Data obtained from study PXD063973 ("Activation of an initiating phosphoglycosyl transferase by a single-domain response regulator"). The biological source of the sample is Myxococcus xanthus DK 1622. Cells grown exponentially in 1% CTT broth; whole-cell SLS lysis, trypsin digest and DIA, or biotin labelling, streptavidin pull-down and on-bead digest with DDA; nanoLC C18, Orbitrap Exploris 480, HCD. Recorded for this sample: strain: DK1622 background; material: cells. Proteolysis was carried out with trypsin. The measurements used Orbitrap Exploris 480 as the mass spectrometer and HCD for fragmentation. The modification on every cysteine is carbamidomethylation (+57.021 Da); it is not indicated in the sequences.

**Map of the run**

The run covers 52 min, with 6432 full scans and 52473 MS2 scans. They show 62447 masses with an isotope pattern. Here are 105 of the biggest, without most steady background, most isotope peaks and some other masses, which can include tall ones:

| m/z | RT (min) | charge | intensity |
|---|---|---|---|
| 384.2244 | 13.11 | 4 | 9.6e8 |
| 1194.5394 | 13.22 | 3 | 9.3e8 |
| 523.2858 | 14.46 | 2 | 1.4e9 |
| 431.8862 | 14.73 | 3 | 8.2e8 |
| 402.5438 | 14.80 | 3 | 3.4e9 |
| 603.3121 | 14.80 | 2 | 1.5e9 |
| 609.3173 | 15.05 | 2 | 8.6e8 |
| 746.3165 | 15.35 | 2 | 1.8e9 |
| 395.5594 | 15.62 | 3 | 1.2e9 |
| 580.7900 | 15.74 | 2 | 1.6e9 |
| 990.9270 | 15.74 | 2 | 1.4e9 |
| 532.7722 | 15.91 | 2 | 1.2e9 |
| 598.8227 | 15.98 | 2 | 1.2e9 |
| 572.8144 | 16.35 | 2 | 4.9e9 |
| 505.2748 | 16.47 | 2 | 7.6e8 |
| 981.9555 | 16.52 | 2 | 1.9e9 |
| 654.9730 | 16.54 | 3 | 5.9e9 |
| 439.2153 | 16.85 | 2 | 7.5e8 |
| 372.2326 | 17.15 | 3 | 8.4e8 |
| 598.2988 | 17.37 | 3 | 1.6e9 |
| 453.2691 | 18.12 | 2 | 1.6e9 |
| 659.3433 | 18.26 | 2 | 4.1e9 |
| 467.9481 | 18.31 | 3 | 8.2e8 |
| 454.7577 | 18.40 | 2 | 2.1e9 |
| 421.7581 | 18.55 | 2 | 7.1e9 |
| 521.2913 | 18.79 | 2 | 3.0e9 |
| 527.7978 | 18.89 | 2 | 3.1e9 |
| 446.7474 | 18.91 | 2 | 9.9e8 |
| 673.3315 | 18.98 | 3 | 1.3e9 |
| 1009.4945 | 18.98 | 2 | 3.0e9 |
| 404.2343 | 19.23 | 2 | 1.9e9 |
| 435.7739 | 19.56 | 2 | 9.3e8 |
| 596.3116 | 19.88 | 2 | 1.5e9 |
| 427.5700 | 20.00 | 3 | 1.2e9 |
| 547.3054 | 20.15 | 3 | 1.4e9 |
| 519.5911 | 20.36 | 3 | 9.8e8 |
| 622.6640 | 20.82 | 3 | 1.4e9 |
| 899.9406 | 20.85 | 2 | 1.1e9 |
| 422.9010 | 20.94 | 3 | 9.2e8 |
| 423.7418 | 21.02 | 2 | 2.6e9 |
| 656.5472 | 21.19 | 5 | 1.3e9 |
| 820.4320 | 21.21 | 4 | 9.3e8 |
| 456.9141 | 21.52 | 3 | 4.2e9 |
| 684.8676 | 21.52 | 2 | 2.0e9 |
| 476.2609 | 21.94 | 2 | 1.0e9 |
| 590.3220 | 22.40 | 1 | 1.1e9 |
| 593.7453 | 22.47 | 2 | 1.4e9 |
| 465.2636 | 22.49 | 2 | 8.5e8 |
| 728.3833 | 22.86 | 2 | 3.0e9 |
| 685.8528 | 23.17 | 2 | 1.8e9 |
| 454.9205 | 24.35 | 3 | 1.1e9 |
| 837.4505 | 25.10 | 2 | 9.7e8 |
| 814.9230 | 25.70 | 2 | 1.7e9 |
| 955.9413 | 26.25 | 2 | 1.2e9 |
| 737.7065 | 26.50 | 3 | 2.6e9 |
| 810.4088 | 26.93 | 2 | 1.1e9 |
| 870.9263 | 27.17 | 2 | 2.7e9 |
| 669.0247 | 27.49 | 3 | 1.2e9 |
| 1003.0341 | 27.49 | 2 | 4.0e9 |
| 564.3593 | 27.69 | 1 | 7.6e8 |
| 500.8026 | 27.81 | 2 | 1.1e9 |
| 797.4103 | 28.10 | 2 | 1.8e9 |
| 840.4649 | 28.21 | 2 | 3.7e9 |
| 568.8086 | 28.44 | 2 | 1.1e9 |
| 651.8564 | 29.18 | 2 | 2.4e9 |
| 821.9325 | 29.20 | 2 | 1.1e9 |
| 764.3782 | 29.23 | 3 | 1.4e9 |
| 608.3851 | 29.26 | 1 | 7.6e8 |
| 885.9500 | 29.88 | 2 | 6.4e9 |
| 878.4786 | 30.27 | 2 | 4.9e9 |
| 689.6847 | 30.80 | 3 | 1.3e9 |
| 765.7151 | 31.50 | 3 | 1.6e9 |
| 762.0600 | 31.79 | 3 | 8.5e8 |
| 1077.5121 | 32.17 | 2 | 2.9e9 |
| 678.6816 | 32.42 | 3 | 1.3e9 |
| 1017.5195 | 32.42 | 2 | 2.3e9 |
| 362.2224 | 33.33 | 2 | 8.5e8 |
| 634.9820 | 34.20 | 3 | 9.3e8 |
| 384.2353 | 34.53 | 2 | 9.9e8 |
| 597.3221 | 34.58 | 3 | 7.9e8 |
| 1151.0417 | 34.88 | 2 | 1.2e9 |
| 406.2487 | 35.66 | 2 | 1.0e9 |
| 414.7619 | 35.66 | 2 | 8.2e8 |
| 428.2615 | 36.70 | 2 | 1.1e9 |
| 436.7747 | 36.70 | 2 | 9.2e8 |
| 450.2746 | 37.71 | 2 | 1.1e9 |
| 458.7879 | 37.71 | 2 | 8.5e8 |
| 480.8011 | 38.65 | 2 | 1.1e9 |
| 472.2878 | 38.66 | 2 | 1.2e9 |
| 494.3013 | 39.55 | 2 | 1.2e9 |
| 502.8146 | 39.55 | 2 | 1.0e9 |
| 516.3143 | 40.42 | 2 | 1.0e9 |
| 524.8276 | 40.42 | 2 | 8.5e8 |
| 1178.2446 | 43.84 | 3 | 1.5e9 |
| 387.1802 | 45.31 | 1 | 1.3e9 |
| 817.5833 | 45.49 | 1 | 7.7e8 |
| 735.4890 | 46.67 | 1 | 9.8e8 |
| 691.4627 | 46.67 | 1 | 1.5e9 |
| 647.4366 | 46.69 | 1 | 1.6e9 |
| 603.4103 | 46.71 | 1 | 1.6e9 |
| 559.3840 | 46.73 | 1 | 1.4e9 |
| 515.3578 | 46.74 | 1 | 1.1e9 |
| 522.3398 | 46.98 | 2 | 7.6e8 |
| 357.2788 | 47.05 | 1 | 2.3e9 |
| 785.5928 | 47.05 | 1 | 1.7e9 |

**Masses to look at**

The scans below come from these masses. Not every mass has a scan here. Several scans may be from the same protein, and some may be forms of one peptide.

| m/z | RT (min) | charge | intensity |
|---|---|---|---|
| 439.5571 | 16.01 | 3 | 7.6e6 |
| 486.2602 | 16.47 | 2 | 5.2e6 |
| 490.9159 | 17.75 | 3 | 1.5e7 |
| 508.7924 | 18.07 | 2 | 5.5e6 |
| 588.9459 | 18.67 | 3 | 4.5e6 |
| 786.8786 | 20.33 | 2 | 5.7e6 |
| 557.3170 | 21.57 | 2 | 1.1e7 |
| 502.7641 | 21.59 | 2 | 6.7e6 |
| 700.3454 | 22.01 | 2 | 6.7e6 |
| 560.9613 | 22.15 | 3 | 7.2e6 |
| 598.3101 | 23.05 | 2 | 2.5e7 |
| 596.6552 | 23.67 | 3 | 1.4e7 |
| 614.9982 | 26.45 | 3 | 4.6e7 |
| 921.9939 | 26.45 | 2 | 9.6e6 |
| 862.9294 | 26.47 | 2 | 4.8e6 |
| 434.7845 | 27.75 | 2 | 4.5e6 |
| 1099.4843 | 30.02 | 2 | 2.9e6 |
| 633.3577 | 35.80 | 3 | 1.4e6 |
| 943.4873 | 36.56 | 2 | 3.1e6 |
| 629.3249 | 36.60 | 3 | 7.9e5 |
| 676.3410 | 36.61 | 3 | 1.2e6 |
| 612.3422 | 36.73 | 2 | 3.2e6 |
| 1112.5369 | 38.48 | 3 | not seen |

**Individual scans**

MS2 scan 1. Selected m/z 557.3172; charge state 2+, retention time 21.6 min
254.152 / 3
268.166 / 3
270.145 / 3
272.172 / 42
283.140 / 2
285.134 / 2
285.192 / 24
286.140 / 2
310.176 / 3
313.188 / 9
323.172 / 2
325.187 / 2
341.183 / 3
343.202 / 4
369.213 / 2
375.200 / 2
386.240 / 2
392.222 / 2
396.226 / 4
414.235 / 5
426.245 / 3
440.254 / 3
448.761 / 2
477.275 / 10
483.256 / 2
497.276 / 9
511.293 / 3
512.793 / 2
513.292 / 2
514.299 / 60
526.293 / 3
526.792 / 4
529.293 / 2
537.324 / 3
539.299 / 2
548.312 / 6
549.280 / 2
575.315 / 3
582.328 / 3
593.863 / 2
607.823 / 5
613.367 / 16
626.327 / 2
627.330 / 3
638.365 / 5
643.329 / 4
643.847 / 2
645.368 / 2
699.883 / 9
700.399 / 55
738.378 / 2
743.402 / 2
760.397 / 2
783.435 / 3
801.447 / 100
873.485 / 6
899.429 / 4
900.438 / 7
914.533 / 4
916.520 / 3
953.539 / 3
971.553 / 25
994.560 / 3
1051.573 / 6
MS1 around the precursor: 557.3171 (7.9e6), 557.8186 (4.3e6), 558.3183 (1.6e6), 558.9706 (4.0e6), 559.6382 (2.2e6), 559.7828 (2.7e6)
Candidate sequences:
1) AAGLTSVPLER [99%]
What each peak is: 285.19 is a4, 313.19 is b4, 386.24 is a5, 392.22 is y7-H2O^2, 396.23 is b5-H2O, 414.24 is b5, 448.76 is y8-H2O^2, 477.28 is y9-H2O^2, 483.26 is b6-H2O, 497.28 is y4-NH3, 512.79 is y10-H2O^2, 513.29 is y10-H2O^2 iso1, 514.30 is y4, 548.31 is parent-H2O^2, 582.33 is b7-H2O, 613.37 is y5, 700.40 is y6, 783.44 is y7-H2O, 801.45 is y7, 914.53 is y8, 953.54 is y9-H2O, 971.55 is y9

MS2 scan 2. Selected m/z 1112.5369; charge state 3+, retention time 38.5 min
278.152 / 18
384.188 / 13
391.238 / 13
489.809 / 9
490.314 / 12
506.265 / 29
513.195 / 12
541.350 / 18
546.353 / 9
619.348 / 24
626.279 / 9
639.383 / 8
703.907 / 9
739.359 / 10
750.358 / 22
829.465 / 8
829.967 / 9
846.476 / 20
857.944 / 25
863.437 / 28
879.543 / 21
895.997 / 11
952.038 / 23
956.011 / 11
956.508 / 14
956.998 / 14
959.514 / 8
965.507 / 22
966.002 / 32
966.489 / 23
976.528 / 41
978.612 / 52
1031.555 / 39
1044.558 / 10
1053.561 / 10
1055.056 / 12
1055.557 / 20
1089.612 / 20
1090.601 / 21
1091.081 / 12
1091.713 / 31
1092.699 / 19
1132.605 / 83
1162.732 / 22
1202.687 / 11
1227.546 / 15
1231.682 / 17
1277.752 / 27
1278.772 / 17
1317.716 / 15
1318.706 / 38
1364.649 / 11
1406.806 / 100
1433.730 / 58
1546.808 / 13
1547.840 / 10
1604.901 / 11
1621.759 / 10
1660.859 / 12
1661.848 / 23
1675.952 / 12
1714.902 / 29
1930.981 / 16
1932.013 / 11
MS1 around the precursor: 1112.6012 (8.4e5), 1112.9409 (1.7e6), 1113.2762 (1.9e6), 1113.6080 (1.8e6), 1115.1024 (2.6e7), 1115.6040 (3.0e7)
Candidate sequences:
1) MSEVLSQMSYAPTPVPDNADLIILNTCSIR [90%]
What each peak is: 750.36 is y6, 857.94 is y15^2, 863.44 is y7, 956.01 is y17^2, 956.51 is y17^2 iso1, 959.51 is y8-NH3, 976.53 is y8, 1055.06 is y19^2, 1055.56 is y19^2 iso1, 1089.61 is y9, 1202.69 is y10, 1227.55 is b11, 1317.72 is y11, 1621.76 is b15, 1714.90 is y15

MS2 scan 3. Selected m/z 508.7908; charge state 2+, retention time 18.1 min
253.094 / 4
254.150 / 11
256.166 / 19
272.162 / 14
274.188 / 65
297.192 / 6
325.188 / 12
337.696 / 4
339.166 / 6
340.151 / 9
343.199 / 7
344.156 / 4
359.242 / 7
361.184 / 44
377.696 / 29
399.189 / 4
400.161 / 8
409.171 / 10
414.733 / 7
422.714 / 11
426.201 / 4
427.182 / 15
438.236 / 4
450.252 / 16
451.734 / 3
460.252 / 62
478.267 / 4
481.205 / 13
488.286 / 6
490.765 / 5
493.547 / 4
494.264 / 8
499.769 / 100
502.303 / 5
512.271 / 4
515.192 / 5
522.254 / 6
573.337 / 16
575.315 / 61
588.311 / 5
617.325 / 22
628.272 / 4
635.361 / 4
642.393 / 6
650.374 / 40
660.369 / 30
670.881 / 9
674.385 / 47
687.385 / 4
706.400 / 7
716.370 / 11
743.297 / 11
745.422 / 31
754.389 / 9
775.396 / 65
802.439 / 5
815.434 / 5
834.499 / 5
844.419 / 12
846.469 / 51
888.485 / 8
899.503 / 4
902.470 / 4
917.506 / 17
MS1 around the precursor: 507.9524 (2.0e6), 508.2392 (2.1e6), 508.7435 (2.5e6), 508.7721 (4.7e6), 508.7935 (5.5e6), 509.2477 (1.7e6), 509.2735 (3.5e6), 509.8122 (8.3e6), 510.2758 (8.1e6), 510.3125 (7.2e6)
Candidate sequences:
1) VATAVSELAR [99%]
What each peak is: 254.15 is b3-H2O, 272.16 is b3, 325.19 is b4-H2O, 337.70 is y6^2, 343.20 is b4, 359.24 is y3, 414.73 is y8-H2O^2, 450.25 is y9-H2O^2, 488.29 is y4, 575.32 is y5, 674.39 is y6, 745.42 is y7, 846.47 is y8, 899.50 is y9-H2O, 917.51 is y9

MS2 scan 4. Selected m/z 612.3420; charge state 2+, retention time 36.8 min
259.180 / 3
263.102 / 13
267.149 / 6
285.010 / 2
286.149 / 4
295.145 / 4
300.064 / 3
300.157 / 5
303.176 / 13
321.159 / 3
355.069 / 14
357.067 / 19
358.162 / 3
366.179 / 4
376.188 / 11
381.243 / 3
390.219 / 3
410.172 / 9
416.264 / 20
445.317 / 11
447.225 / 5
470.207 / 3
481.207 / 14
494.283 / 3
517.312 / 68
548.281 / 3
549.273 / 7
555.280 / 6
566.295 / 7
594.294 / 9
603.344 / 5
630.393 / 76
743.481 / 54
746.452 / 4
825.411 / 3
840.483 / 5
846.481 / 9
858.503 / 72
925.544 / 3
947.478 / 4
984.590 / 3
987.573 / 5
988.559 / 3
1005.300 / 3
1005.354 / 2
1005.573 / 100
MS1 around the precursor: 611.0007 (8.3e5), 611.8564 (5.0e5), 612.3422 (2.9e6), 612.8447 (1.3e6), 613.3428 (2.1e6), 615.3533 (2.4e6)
Candidate sequences:
1) AFFDLLTIQR [99%]
What each peak is: 263.10 is FD internal, 267.15 is FF-CO internal, 286.15 is y2-NH3, 295.15 is FF internal, 303.18 is y2, 366.18 is b3, 376.19 is FDL internal, 410.17 is FFD internal, 416.26 is y3, 481.21 is b4, 494.28 is y8-H2O^2, 517.31 is y4, 566.30 is a5, 594.29 is b5, 603.34 is parent-H2O^2, 630.39 is y5, 743.48 is y6, 840.48 is y7-H2O, 858.50 is y7, 987.57 is y8-H2O, 988.56 is y8-NH3, 1005.57 is y8

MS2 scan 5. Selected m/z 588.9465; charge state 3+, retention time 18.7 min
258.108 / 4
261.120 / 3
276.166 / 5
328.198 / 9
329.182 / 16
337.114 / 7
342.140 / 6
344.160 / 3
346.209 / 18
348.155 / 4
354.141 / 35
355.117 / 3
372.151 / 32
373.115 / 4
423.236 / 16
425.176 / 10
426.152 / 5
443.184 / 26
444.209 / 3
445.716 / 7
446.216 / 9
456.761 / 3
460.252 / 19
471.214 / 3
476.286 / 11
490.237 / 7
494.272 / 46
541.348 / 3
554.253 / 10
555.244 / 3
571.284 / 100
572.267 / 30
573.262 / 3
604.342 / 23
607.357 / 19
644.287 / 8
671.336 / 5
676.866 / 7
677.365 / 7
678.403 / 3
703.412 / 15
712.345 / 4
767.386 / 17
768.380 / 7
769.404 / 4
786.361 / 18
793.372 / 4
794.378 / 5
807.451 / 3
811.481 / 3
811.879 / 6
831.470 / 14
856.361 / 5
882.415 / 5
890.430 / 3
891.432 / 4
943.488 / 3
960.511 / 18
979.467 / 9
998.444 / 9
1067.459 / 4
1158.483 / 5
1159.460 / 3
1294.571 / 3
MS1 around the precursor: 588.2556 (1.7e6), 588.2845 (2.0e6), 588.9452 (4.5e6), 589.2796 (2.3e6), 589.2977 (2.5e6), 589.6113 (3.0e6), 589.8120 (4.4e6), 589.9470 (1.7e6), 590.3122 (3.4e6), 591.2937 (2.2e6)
Candidate sequences:
1) AAAEKAEDPDCLAFTR [99%]
What each peak is: 276.17 is y2, 329.18 is AEK internal, 373.12 is PDC internal, 423.24 is y3, 444.21 is KAED internal, 490.24 is y8^2, 494.27 is y4, 607.36 is y5, 671.34 is b7, 767.39 is y6, 786.36 is b8, 811.88 is y14^2, 882.42 is y7, 979.47 is y8, 998.44 is b10, 1158.48 is b11, 1294.57 is y11

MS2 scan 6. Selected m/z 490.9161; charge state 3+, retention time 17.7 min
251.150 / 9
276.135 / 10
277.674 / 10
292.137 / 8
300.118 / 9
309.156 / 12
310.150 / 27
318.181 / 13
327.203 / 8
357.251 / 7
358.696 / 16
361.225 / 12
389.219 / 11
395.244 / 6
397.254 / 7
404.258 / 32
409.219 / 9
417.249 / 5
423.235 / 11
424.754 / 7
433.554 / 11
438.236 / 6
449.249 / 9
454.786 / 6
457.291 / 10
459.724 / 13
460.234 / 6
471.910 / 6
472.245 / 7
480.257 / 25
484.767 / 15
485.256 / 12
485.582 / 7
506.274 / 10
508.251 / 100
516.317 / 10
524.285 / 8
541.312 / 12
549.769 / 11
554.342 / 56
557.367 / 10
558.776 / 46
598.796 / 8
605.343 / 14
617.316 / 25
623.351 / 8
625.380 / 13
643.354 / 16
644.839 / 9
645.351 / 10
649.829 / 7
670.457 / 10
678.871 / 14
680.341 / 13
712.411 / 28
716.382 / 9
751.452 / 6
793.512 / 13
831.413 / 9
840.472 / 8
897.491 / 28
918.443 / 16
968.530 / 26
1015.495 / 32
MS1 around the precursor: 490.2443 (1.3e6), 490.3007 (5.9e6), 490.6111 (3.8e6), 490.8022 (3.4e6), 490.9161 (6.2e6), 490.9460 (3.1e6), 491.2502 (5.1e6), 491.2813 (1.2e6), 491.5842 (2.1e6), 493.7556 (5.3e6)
Candidate sequences:
1) GPSLTPSDVHAYAR [99%]
What each peak is: 300.12 is PSD internal, 358.70 is y6^2, 409.22 is y3, 438.24 is b5-H2O, 459.72 is y8^2, 471.91 is y13^3, 472.25 is y13^3 iso1, 480.26 is y4, 508.25 is y9^2, 549.77 is y10-H2O^2, 558.78 is y10^2, 617.32 is y5, 649.83 is y12-H2O^2, 716.38 is y6, 831.41 is y7, 918.44 is y8, 1015.50 is y9

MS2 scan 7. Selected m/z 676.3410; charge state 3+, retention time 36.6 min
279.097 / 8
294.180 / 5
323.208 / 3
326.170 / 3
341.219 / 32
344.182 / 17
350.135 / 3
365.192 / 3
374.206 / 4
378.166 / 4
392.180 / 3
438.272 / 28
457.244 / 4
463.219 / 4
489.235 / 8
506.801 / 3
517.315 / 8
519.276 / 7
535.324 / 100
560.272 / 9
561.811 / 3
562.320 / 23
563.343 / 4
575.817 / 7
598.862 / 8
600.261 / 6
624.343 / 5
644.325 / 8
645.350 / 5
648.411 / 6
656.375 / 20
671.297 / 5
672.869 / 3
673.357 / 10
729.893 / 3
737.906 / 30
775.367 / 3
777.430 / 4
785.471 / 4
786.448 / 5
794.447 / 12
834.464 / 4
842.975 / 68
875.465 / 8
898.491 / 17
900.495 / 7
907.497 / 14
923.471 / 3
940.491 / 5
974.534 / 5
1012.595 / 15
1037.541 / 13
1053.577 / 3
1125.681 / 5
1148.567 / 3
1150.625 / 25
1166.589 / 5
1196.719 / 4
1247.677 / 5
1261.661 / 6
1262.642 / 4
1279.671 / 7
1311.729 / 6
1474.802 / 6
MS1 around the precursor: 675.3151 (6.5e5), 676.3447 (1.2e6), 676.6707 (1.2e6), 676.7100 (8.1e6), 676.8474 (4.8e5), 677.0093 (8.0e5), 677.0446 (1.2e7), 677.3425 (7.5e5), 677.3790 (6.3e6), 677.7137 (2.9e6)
Candidate sequences:
1) VGAPPESWVVMVMPPDSTK [50%]
2) FAPSLRM(ox)TLFSDAADRGR [10%]
What each peak is under the best match: 644.33 is y6, 775.37 is y7, 923.47 is b9
Likely interfering peptide: TLEPLYDAIINHIPPPPK, charge 3, m/z 676.71; its peaks: 341.22 is y3, 344.18 is b3, 438.27 is y4, 535.32 is y5, 648.41 is y6, 785.47 is y7, 1012.60 is y9, 1125.68 is y10, 1196.72 is y11, 1474.80 is y13

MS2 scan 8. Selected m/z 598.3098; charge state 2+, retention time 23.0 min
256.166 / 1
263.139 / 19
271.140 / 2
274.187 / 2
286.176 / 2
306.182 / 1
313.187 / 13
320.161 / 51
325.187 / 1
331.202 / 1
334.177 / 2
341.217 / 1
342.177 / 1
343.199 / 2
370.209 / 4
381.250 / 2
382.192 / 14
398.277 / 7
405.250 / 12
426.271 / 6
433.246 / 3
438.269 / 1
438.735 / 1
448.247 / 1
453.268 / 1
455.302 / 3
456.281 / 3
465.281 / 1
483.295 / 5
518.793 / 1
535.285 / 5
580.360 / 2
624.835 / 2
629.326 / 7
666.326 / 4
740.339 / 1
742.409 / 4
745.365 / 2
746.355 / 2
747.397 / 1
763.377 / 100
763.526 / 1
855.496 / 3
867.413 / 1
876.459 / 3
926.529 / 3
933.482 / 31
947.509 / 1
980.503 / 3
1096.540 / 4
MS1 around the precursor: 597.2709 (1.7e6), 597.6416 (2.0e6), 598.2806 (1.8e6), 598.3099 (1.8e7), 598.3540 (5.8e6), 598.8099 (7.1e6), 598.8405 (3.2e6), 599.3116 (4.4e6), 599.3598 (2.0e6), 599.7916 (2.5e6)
Candidate sequences:
1) VYGLPMSTATR [99%]
What each peak is: 263.14 is b2, 320.16 is b3, 334.18 is YGL internal, 382.19 is y7^2, 405.25 is a4, 433.25 is b4, 438.74 is y8^2, 448.25 is y4, 535.29 is y5, 666.33 is y6, 745.37 is y7-H2O, 746.36 is y7-NH3, 763.38 is y7, 876.46 is y8, 933.48 is y9, 1096.54 is y10

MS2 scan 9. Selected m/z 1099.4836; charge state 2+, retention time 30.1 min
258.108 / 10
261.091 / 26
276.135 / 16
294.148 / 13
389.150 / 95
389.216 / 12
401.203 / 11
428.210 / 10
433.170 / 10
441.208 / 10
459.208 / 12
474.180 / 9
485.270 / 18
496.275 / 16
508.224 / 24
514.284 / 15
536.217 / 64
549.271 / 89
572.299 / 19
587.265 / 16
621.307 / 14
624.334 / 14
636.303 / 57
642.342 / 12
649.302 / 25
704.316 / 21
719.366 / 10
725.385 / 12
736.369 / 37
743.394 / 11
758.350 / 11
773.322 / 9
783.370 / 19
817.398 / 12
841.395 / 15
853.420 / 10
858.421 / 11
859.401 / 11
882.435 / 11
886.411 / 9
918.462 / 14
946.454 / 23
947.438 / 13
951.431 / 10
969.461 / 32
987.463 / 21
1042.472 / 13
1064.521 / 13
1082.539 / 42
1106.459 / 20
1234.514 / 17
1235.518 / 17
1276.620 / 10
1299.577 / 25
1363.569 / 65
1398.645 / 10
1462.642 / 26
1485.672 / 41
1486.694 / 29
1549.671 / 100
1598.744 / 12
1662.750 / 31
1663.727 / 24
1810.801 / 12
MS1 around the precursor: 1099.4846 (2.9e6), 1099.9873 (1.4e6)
Candidate sequences:
1) MEQFISVEQCYFSPSAM(ox)K [99%]
What each peak is: 258.11 is EQ internal, 261.09 is b2, 276.14 is QF internal, 294.15 is y2, 389.15 is b3, 389.22 is QFI internal, 485.27 is y5-CH4SO, 508.22 is a4, 536.22 is b4, 549.27 is y5, 621.31 is a5, 636.30 is y6, 649.30 is b5, 783.37 is y7, 817.40 is b7-H2O, 882.44 is y8-CH4SO, 1042.47 is y9-CH4SO, 1106.46 is y9, 1234.51 is y10, 1235.52 is b10-NH3, 1299.58 is y11-CH4SO, 1363.57 is y11, 1398.65 is y12-CH4SO, 1462.64 is y12, 1485.67 is y13-CH4SO, 1549.67 is y13, 1598.74 is y14-CH4SO, 1662.75 is y14

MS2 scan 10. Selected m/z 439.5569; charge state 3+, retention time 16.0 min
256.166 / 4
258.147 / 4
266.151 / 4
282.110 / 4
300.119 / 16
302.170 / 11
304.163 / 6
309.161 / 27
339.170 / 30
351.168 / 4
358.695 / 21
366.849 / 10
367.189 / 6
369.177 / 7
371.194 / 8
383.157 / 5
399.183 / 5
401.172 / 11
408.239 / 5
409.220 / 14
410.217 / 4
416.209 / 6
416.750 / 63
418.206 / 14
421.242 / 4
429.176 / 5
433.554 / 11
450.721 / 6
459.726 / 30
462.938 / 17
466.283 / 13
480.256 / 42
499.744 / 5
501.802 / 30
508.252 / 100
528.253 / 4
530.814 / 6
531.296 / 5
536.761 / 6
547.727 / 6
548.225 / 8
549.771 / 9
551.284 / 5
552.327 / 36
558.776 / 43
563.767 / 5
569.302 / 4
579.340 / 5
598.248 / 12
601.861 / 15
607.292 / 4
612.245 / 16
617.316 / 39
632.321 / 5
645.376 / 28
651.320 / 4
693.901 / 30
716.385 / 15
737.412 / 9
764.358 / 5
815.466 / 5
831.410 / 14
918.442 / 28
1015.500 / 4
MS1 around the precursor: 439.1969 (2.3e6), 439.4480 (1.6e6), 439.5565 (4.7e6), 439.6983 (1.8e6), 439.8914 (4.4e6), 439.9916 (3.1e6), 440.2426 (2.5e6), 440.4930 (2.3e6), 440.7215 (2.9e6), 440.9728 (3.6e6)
Relative to scan 6, the neutral mass is about 154.08 Da lighter. Shared peaks include that scan's y6, y6^2, y7, y8, y8^2, y9, y9^2 and y10^2.
Candidate sequences:
1) SLTPSDVHAYAR [99%]
What each peak is: 282.11 is PSD-H2O internal, 300.12 is PSD internal, 302.17 is b3, 309.16 is y5^2, 339.17 is y9^3, 358.70 is y6^2, 409.22 is y3, 416.21 is y7^2, 433.55 is parent-H2O^3, 450.72 is y8-H2O^2, 459.73 is y8^2, 480.26 is y4, 508.25 is y9^2, 549.77 is y10-H2O^2, 558.78 is y10^2, 617.32 is y5, 716.39 is y6, 831.41 is y7, 918.44 is y8, 1015.50 is y9

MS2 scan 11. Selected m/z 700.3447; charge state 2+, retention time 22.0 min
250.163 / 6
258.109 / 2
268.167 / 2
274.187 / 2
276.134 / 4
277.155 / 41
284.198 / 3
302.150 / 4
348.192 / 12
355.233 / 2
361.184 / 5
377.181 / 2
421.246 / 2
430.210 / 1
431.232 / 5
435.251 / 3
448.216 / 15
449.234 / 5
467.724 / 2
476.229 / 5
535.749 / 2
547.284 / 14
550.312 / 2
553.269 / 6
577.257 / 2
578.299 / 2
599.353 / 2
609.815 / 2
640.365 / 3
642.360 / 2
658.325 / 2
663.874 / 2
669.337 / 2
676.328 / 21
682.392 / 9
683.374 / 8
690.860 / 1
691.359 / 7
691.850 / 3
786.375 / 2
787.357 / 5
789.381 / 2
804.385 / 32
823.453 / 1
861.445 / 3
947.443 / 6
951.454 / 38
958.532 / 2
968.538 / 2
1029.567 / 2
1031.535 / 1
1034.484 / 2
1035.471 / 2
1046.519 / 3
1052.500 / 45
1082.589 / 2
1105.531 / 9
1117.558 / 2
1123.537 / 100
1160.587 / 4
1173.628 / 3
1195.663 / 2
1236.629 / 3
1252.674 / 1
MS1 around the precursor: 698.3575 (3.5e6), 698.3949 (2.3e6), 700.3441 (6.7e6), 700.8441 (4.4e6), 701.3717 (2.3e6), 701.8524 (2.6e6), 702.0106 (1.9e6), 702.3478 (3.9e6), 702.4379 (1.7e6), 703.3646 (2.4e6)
Candidate sequences:
1) YIATFQEVSGER [99%]
What each peak is: 258.11 is QE internal, 276.13 is FQ internal, 277.16 is b2, 348.19 is b3, 361.18 is y3, 377.18 is TFQ internal, 431.23 is b4-H2O, 448.22 is y4, 476.23 is y8^2, 547.28 is y5, 553.27 is y10-H2O^2, 578.30 is b5-H2O, 609.82 is y11-H2O^2, 676.33 is y6, 786.38 is y7-H2O, 787.36 is y7-NH3, 804.39 is y7, 951.45 is y8, 1034.48 is y9-H2O, 1035.47 is y9-NH3, 1052.50 is y9, 1105.53 is y10-H2O, 1123.54 is y10, 1236.63 is y11
Likely interfering peptide: GILAVSANDAEAAAK, charge 2, m/z 700.87; its peaks: 284.20 is b3, 355.23 is b4, 947.44 is y10, 1046.52 is y11

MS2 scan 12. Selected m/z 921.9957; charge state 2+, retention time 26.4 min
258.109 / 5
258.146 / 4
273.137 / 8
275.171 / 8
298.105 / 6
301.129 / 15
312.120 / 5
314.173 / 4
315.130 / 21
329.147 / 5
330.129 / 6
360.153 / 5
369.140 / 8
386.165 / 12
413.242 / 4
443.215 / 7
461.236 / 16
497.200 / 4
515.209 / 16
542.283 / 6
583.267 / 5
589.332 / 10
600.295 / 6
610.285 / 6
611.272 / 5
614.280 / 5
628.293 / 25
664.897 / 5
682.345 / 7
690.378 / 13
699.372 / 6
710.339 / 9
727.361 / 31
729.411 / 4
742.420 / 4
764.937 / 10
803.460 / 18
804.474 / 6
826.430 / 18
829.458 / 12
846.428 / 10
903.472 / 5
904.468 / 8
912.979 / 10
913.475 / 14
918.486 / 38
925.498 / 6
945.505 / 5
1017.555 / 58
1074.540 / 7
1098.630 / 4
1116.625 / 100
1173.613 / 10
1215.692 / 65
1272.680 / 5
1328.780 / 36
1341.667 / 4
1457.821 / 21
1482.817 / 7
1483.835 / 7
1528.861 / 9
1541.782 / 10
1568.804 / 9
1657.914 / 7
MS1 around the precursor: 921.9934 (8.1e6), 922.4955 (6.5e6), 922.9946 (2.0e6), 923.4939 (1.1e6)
Candidate sequences:
1) GQEAELVVVDLTKGEQK [99%]
What each peak is: 258.11 is QE internal, 258.15 is y2-NH3, 275.17 is y2, 298.11 is b3-NH3, 312.12 is EAE-H2O internal, 314.17 is AEL internal, 315.13 is b3, 329.15 is QEA internal, 330.13 is EAE internal, 369.14 is b4-NH3, 386.17 is b4, 413.24 is AELV internal, 443.22 is EAEL internal, 461.24 is y4, 497.20 is b5-H2O, 515.21 is b5, 589.33 is y5, 600.30 is a6, 610.29 is b6-H2O, 611.27 is b6-NH3, 628.29 is b6, 664.90 is y12^2, 690.38 is y6, 710.34 is b7-NH3, 727.36 is b7, 729.41 is y13^2, 764.94 is y14^2, 803.46 is y7, 826.43 is b8, 829.46 is y15^2, 913.48 is parent-NH3^2, 918.49 is y8, 925.50 is b9, 1017.56 is y9, 1116.63 is y10, 1215.69 is y11, 1328.78 is y12, 1457.82 is y13, 1528.86 is y14, 1568.80 is b15, 1657.91 is y15

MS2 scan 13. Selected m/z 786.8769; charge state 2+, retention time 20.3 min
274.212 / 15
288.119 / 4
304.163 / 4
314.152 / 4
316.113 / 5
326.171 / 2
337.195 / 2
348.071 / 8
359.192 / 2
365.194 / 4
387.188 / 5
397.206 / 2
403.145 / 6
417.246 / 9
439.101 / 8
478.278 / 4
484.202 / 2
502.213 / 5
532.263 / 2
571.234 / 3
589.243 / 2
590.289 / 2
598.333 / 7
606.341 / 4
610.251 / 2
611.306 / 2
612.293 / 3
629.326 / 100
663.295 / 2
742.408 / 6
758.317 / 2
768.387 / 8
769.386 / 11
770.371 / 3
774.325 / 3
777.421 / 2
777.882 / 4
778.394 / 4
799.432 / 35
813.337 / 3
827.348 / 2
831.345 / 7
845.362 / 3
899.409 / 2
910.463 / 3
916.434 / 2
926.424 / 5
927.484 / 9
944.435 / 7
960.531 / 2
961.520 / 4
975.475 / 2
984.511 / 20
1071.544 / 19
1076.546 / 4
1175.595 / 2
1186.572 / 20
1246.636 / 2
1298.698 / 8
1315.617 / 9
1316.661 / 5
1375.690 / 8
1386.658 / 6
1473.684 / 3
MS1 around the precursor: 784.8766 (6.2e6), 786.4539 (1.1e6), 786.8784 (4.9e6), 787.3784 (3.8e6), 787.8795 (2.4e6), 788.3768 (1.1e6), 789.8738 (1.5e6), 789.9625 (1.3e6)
Candidate sequences:
1) VSAEDSGQGIPDLER [99%]
What each peak is: 288.12 is SAE internal, 304.16 is y2, 316.11 is AED internal, 326.17 is IPD internal, 359.19 is a4, 387.19 is b4, 403.15 is SAED internal, 417.25 is y3, 484.20 is b5-H2O, 502.21 is b5, 571.23 is b6-H2O, 589.24 is b6, 611.31 is y5-H2O, 612.29 is y5-NH3, 629.33 is y5, 742.41 is y6, 774.33 is b8, 777.88 is parent-H2O^2, 799.43 is y7, 813.34 is b9-H2O, 831.35 is b9, 910.46 is y8-NH3, 916.43 is a10, 926.42 is b10-H2O, 927.48 is y8, 944.44 is b10, 984.51 is y9, 1071.54 is y10, 1186.57 is y11, 1315.62 is y12, 1386.66 is y13, 1473.68 is y14

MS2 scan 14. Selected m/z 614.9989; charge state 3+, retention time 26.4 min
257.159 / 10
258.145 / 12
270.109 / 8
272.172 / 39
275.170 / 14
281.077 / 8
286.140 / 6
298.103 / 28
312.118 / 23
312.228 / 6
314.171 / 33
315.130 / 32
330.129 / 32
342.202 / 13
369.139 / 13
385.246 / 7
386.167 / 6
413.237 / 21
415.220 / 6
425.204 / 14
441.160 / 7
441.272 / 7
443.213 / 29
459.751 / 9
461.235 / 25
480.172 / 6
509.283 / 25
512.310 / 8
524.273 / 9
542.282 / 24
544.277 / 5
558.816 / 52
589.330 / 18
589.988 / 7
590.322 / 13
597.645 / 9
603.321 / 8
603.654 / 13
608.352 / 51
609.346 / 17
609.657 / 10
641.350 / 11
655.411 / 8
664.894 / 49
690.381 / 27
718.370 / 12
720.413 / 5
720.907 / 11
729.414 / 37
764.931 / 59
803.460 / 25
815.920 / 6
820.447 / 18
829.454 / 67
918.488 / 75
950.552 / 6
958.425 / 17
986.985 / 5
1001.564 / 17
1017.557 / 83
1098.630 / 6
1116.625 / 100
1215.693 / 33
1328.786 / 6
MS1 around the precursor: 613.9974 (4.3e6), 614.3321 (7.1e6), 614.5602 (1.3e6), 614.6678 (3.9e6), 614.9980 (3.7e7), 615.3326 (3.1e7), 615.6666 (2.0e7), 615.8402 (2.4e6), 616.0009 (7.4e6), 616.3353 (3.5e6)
Same neutral mass as scan 12, at another charge and at about the same time. Recurring here: that scan's y9, y10, y11, y12, y12^2, y13^2, y14^2 and y15^2.
Candidate sequences:
1) GQEAELVVVDLTKGEQK [99%]
What each peak is: 257.16 is y2-H2O, 258.15 is y2-NH3, 275.17 is y2, 298.10 is b3-NH3, 312.12 is EAE-H2O internal, 312.23 is LVV internal, 314.17 is AEL internal, 315.13 is b3, 330.13 is EAE internal, 342.20 is ELV internal, 369.14 is b4-NH3, 386.17 is b4, 413.24 is AELV internal, 441.27 is ELVV internal, 443.21 is EAEL internal, 459.75 is y8^2, 461.24 is y4, 509.28 is y9^2, 558.82 is y10^2, 589.33 is y5, 608.35 is y11^2, 664.89 is y12^2, 690.38 is y6, 720.41 is y13-H2O^2, 720.91 is y13-NH3^2, 729.41 is y13^2, 764.93 is y14^2, 803.46 is y7, 820.45 is y15-H2O^2, 829.45 is y15^2, 918.49 is y8, 1017.56 is y9, 1116.63 is y10, 1215.69 is y11, 1328.79 is y12

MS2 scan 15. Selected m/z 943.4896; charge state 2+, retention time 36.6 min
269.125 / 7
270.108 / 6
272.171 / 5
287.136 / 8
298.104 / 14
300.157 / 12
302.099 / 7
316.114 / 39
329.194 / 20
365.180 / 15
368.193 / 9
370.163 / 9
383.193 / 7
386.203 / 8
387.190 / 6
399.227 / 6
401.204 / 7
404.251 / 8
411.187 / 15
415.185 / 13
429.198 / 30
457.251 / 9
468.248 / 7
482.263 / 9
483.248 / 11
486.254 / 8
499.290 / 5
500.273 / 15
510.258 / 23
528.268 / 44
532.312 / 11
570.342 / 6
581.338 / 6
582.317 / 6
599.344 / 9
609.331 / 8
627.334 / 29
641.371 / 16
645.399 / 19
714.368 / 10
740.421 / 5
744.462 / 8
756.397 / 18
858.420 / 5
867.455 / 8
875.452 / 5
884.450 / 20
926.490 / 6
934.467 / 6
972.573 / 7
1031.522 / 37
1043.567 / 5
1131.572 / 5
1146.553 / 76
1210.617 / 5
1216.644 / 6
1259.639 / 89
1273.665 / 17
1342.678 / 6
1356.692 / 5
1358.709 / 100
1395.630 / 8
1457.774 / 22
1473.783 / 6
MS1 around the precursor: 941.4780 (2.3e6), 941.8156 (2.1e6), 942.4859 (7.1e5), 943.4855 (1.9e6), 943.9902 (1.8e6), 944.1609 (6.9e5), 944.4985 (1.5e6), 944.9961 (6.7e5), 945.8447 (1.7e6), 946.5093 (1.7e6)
Candidate sequences:
1) EGELVVIDFQDALQGPR [99%]
What each peak is: 272.17 is y2, 298.10 is b3-H2O, 300.16 is GEL internal, 316.11 is b3, 329.19 is y3, 399.23 is GELV internal, 401.20 is a4, 411.19 is b4-H2O, 429.20 is b4, 457.25 is y4, 500.27 is a5, 510.26 is b5-H2O, 528.27 is b5, 570.34 is y5, 599.34 is a6, 609.33 is b6-H2O, 627.33 is b6, 641.37 is y6, 740.42 is b7, 756.40 is y7, 884.45 is y8, 934.47 is parent-H2O^2, 1031.52 is y9, 1146.55 is y10, 1259.64 is y11, 1358.71 is y12, 1457.77 is y13
Likely interfering peptide: ANTVIGSSIVIDGEISGDEDLVIQGTVK, charge 3, m/z 943.83; its peaks: 287.14 is b3, 386.20 is b4, 404.25 is y4, 499.29 is b5, 532.31 is y5, 744.46 is y7, 972.57 is y9, 1216.64 is y11, 1273.67 is y12, 1356.69 is b14, 1473.78 is y14

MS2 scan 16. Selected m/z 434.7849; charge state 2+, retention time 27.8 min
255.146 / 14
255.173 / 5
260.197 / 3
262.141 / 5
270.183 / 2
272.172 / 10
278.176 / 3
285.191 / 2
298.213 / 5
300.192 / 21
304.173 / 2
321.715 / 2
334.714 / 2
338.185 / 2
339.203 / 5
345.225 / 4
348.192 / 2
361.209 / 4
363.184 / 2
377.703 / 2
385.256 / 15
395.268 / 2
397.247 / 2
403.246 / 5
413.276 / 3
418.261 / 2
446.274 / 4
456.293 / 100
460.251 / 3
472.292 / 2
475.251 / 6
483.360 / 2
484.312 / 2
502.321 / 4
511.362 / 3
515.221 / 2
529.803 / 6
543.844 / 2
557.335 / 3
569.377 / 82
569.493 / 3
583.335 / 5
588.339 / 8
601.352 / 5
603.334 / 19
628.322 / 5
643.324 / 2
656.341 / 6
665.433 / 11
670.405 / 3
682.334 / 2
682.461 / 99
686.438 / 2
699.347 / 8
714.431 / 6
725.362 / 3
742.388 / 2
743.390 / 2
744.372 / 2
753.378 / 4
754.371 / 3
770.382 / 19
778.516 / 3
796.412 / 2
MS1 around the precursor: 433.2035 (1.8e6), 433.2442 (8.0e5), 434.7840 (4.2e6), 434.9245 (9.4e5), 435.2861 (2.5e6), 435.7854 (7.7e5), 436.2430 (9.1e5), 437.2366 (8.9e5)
Candidate sequences:
1) SVLLALPR [99%]
What each peak is: 255.15 is y2-NH3, 272.17 is y2, 285.19 is y5^2, 298.21 is LLA internal, 300.19 is b3, 385.26 is y3, 395.27 is b4-H2O, 413.28 is b4, 456.29 is y4, 484.31 is b5, 569.38 is y5, 665.43 is y6-NH3, 682.46 is y6

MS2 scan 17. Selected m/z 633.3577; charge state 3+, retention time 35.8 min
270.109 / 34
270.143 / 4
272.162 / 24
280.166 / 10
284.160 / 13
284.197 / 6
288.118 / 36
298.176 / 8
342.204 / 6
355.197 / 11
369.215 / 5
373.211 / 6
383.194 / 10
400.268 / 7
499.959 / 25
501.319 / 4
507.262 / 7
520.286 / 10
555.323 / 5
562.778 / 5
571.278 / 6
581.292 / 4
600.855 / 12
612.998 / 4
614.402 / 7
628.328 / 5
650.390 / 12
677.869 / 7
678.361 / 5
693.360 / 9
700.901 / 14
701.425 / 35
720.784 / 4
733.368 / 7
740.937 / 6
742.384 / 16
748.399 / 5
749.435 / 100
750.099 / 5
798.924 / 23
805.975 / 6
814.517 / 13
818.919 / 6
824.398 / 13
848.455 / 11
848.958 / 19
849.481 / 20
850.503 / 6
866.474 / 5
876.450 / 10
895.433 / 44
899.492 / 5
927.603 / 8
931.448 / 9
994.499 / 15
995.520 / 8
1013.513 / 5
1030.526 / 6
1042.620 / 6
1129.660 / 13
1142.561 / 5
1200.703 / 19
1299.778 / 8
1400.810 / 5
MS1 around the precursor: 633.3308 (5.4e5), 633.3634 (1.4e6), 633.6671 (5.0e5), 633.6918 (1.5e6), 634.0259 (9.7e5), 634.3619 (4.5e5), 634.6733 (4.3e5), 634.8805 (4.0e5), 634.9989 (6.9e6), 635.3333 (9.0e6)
Candidate sequences:
1) AESLPTVASDLISLTKPR [99%]
What each peak is: 270.11 is b3-H2O, 272.16 is TVA internal, 280.17 is SLP-H2O internal, 288.12 is b3, 298.18 is SLP internal, 342.20 is DLI internal, 369.22 is PTVA internal, 383.19 is b4-H2O, 400.27 is y3, 501.32 is y4, 571.28 is PTVASD internal, 581.29 is b6-H2O, 600.86 is y11^2, 614.40 is y5, 650.39 is y12^2, 700.90 is y13^2, 701.43 is y6, 740.94 is y14-NH3^2, 749.44 is y14^2, 805.98 is y15^2, 814.52 is y7, 849.48 is y16^2, 927.60 is y8, 1042.62 is y9, 1129.66 is y10, 1200.70 is y11, 1299.78 is y12, 1400.81 is y13

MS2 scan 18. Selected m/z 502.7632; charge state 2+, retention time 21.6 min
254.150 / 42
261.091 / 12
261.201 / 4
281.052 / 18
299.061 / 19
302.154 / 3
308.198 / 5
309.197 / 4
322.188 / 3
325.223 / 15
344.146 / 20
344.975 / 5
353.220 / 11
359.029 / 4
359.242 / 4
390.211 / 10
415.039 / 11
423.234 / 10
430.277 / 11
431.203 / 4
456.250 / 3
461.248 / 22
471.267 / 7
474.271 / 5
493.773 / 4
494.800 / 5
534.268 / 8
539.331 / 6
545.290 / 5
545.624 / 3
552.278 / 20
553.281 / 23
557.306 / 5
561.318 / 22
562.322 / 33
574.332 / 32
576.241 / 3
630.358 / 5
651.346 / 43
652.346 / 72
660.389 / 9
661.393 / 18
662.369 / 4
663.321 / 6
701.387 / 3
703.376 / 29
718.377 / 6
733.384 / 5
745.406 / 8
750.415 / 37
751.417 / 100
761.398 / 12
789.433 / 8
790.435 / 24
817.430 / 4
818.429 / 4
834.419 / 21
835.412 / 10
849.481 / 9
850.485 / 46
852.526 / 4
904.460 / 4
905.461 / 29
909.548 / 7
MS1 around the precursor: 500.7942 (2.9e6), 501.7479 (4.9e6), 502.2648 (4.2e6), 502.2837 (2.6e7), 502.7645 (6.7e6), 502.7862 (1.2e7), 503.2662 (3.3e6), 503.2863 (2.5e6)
Candidate sequences:
1) GLMELASQR [90%]
What each peak is: 302.15 is b3, 390.21 is y3, 461.25 is y4, 557.31 is y5-NH3, 574.33 is y5, 703.38 is y6, 834.42 is y7

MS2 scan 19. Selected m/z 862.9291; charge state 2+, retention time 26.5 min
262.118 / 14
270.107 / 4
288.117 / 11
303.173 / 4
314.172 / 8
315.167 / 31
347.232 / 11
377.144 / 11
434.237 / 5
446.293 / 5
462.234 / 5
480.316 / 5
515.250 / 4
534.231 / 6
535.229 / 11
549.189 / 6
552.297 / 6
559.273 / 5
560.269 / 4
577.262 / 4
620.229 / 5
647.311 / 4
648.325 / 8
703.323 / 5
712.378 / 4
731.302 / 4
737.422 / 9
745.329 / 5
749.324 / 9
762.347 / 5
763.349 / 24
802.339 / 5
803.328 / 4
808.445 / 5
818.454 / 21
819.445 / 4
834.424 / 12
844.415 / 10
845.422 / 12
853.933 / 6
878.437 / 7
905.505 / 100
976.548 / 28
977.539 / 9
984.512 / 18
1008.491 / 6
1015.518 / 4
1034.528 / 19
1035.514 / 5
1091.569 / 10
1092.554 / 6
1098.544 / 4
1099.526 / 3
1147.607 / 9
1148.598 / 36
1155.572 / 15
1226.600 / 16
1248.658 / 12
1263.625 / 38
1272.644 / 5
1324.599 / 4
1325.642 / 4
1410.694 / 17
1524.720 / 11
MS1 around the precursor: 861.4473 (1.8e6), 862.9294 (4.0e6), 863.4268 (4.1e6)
Candidate sequences:
1) TVNFDGDAPAGSFVTVK [99%]
What each peak is: 262.12 is NF internal, 315.17 is b3, 347.23 is y3, 377.14 is NFD internal, 434.24 is a4, 446.29 is y4, 462.23 is b4, 577.26 is b5, 731.30 is b7-H2O, 737.42 is y7, 749.32 is b7, 802.34 is b8-H2O, 803.33 is b8-NH3, 808.45 is y8, 853.93 is parent-H2O^2, 905.51 is y9, 976.55 is y10, 1091.57 is y11, 1148.60 is y12, 1263.63 is y13, 1410.69 is y14, 1524.72 is y15

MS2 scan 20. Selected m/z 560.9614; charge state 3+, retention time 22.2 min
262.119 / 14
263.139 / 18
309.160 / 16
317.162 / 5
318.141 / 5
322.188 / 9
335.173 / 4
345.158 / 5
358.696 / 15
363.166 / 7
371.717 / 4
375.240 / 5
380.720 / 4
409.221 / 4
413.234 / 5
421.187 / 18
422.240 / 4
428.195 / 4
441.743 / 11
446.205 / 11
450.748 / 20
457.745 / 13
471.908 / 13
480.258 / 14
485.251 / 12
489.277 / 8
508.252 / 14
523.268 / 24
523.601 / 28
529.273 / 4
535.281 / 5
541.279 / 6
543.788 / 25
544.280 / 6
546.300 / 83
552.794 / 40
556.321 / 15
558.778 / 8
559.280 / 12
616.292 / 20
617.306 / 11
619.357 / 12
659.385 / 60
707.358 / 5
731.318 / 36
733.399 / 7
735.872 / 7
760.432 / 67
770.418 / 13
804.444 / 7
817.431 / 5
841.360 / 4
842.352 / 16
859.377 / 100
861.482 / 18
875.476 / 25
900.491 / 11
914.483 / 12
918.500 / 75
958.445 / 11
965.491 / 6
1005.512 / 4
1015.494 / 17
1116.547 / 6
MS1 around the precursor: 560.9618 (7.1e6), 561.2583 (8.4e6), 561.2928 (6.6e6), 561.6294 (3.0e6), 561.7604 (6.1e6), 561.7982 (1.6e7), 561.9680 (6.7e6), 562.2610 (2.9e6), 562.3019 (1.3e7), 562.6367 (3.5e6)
Against scan 6, this peptide measures about 210.14 Da heavier. Recurring here: scan 6's y3, y4, y5, y6^2, y9, y9^2, y10^2 and y13^3.
Candidate sequences:
1) LPGPSLTPSDVHAYAR [90%]
What each peak is: 309.16 is y5^2, 358.70 is y6^2, 409.22 is y3, 471.91 is y13^3, 480.26 is y4, 508.25 is y9^2, 523.27 is y15^3, 523.60 is y15^3 iso1, 558.78 is y10^2, 617.31 is y5, 707.36 is y13^2, 735.87 is y14^2, 965.49 is b10, 1015.49 is y9, 1116.55 is y10
Likely interfering peptide: GFGTTLGNSLR, charge 2, m/z 561.80; its peaks: 262.12 is b3, 363.17 is b4, 489.28 is y4, 546.30 is y5, 659.39 is y6, 760.43 is y7, 861.48 is y8, 918.50 is y9

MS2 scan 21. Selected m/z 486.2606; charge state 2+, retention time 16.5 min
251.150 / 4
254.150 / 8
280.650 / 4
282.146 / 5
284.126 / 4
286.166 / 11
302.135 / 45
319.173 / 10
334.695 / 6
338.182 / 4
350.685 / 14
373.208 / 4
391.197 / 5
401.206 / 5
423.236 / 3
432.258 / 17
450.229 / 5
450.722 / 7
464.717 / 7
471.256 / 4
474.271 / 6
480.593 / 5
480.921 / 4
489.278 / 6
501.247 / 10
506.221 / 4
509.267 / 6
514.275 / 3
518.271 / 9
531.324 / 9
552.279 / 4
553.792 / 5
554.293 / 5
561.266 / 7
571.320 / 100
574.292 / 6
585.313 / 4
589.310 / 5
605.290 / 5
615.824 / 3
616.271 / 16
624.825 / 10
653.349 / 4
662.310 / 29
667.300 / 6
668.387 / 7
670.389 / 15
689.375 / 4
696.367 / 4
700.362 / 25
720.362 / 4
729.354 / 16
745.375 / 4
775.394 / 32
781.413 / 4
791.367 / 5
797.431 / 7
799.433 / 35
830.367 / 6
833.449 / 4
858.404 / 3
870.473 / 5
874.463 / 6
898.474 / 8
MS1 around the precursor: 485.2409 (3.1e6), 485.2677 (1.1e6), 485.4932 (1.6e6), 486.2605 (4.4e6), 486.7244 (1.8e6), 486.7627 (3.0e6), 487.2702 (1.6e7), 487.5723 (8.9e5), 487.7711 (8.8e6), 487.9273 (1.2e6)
Candidate sequences:
1) TAEVPGIER [99%]
What each peak is: 254.15 is VPG internal, 284.13 is b3-H2O, 286.17 is y5^2, 302.14 is b3, 373.21 is a4, 401.21 is b4, 474.27 is y4, 554.29 is y5-NH3, 571.32 is y5, 670.39 is y6, 781.41 is y7-H2O, 799.43 is y7, 870.47 is y8

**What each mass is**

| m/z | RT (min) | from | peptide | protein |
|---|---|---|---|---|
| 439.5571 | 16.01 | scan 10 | SLTPSDVHAYAR | glutathione transferase (Q1DCD9) |
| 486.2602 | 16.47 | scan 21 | TAEVPGIER | miaB |
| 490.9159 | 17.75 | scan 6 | GPSLTPSDVHAYAR | glutathione transferase (Q1DCD9) |
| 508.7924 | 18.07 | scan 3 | VATAVSELAR | Serine/threonine protein kinase (Q1D8Q6) |
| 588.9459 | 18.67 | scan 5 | AAAEKAEDPDCLAFTR | Phosphotransferase (Q1DAQ2) |
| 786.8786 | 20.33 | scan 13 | VSAEDSGQGIPDLER | Serine/threonine protein kinase (Q1D8Q6) |
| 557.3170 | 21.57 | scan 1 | AAGLTSVPLER | ctaB |
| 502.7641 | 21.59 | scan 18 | GLMELASQR | histidine kinase (Q1CXR8) |
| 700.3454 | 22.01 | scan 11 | YIATFQEVSGER | Phosphotransferase (Q1DAQ2) |
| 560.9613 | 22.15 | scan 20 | LPGPSLTPSDVHAYAR | glutathione transferase (Q1DCD9) |
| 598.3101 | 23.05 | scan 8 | VYGLPMSTATR | glutathione transferase (Q1DCD9) |
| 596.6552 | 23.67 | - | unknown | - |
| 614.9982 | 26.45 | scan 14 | GQEAELVVVDLTKGEQK | glutathione transferase (Q1DCD9) |
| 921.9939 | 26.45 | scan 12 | GQEAELVVVDLTKGEQK | glutathione transferase (Q1DCD9) |
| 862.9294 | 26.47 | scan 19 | TVNFDGDAPAGSFVTVK | miaB |
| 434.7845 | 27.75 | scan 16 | SVLLALPR | histidine kinase (Q1CXR8) |
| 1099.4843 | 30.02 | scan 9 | MEQFISVEQCYFSPSAM(ox)K | glutathione transferase (Q1DCD9) |
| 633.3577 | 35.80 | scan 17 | AESLPTVASDLISLTKPR | ctaB |
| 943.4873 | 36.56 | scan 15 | EGELVVIDFQDALQGPR | Phosphotransferase (Q1DAQ2) |
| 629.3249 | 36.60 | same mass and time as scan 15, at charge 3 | EGELVVIDFQDALQGPR | Phosphotransferase (Q1DAQ2) |
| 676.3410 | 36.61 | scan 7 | VGAPPESWVVMVMPPDSTK (uncertain) | Phosphotransferase (Q1DAQ2), if the peptide is right |
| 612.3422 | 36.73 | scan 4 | AFFDLLTIQR | Phosphotransferase (Q1DAQ2) |
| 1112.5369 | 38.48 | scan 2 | MSEVLSQMSYAPTPVPDNADLIILNTCSIR | miaB |

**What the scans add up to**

- Scans 1 and 17: 2 peptides of Protoheme IX farnesyltransferase (ctaB, Q1D1K4). These scans cover residues 5-22 and 197-207 of its 294 residues.
- Scans 2, 19 and 21: 3 peptides of tRNA-2-methylthio-N(6)-dimethylallyladenosine synthase (miaB, Q1D5V7). These scans cover residues 21-50, 219-227 and 406-422 of its 462 residues.
- Scans 3 and 13: 2 peptides of Serine/threonine protein kinase (MXAN_2750, Q1D8Q6). These scans cover residues 63-72 and 97-111 of its 154 residues.
- Scans 4, 5, 11 and 15: 4 peptides of Phosphotransferase (MXAN_2042, Q1DAQ2). These scans cover residues 136-151, 218-234, 261-272 and 280-289 of its 346 residues. Scan 7 may belong here too.
- Scans 6, 8, 9, 10, 12, 14 and 20: 6 peptides of glutathione transferase (MXAN_1427, Q1DCD9). These scans cover residues 3-13, 23-39 and 77-110 of its 208 residues.
- Scans 16 and 18: 2 peptides of histidine kinase (MXAN_6688, Q1CXR8). These scans cover residues 126-134 and 201-208 of its 462 residues.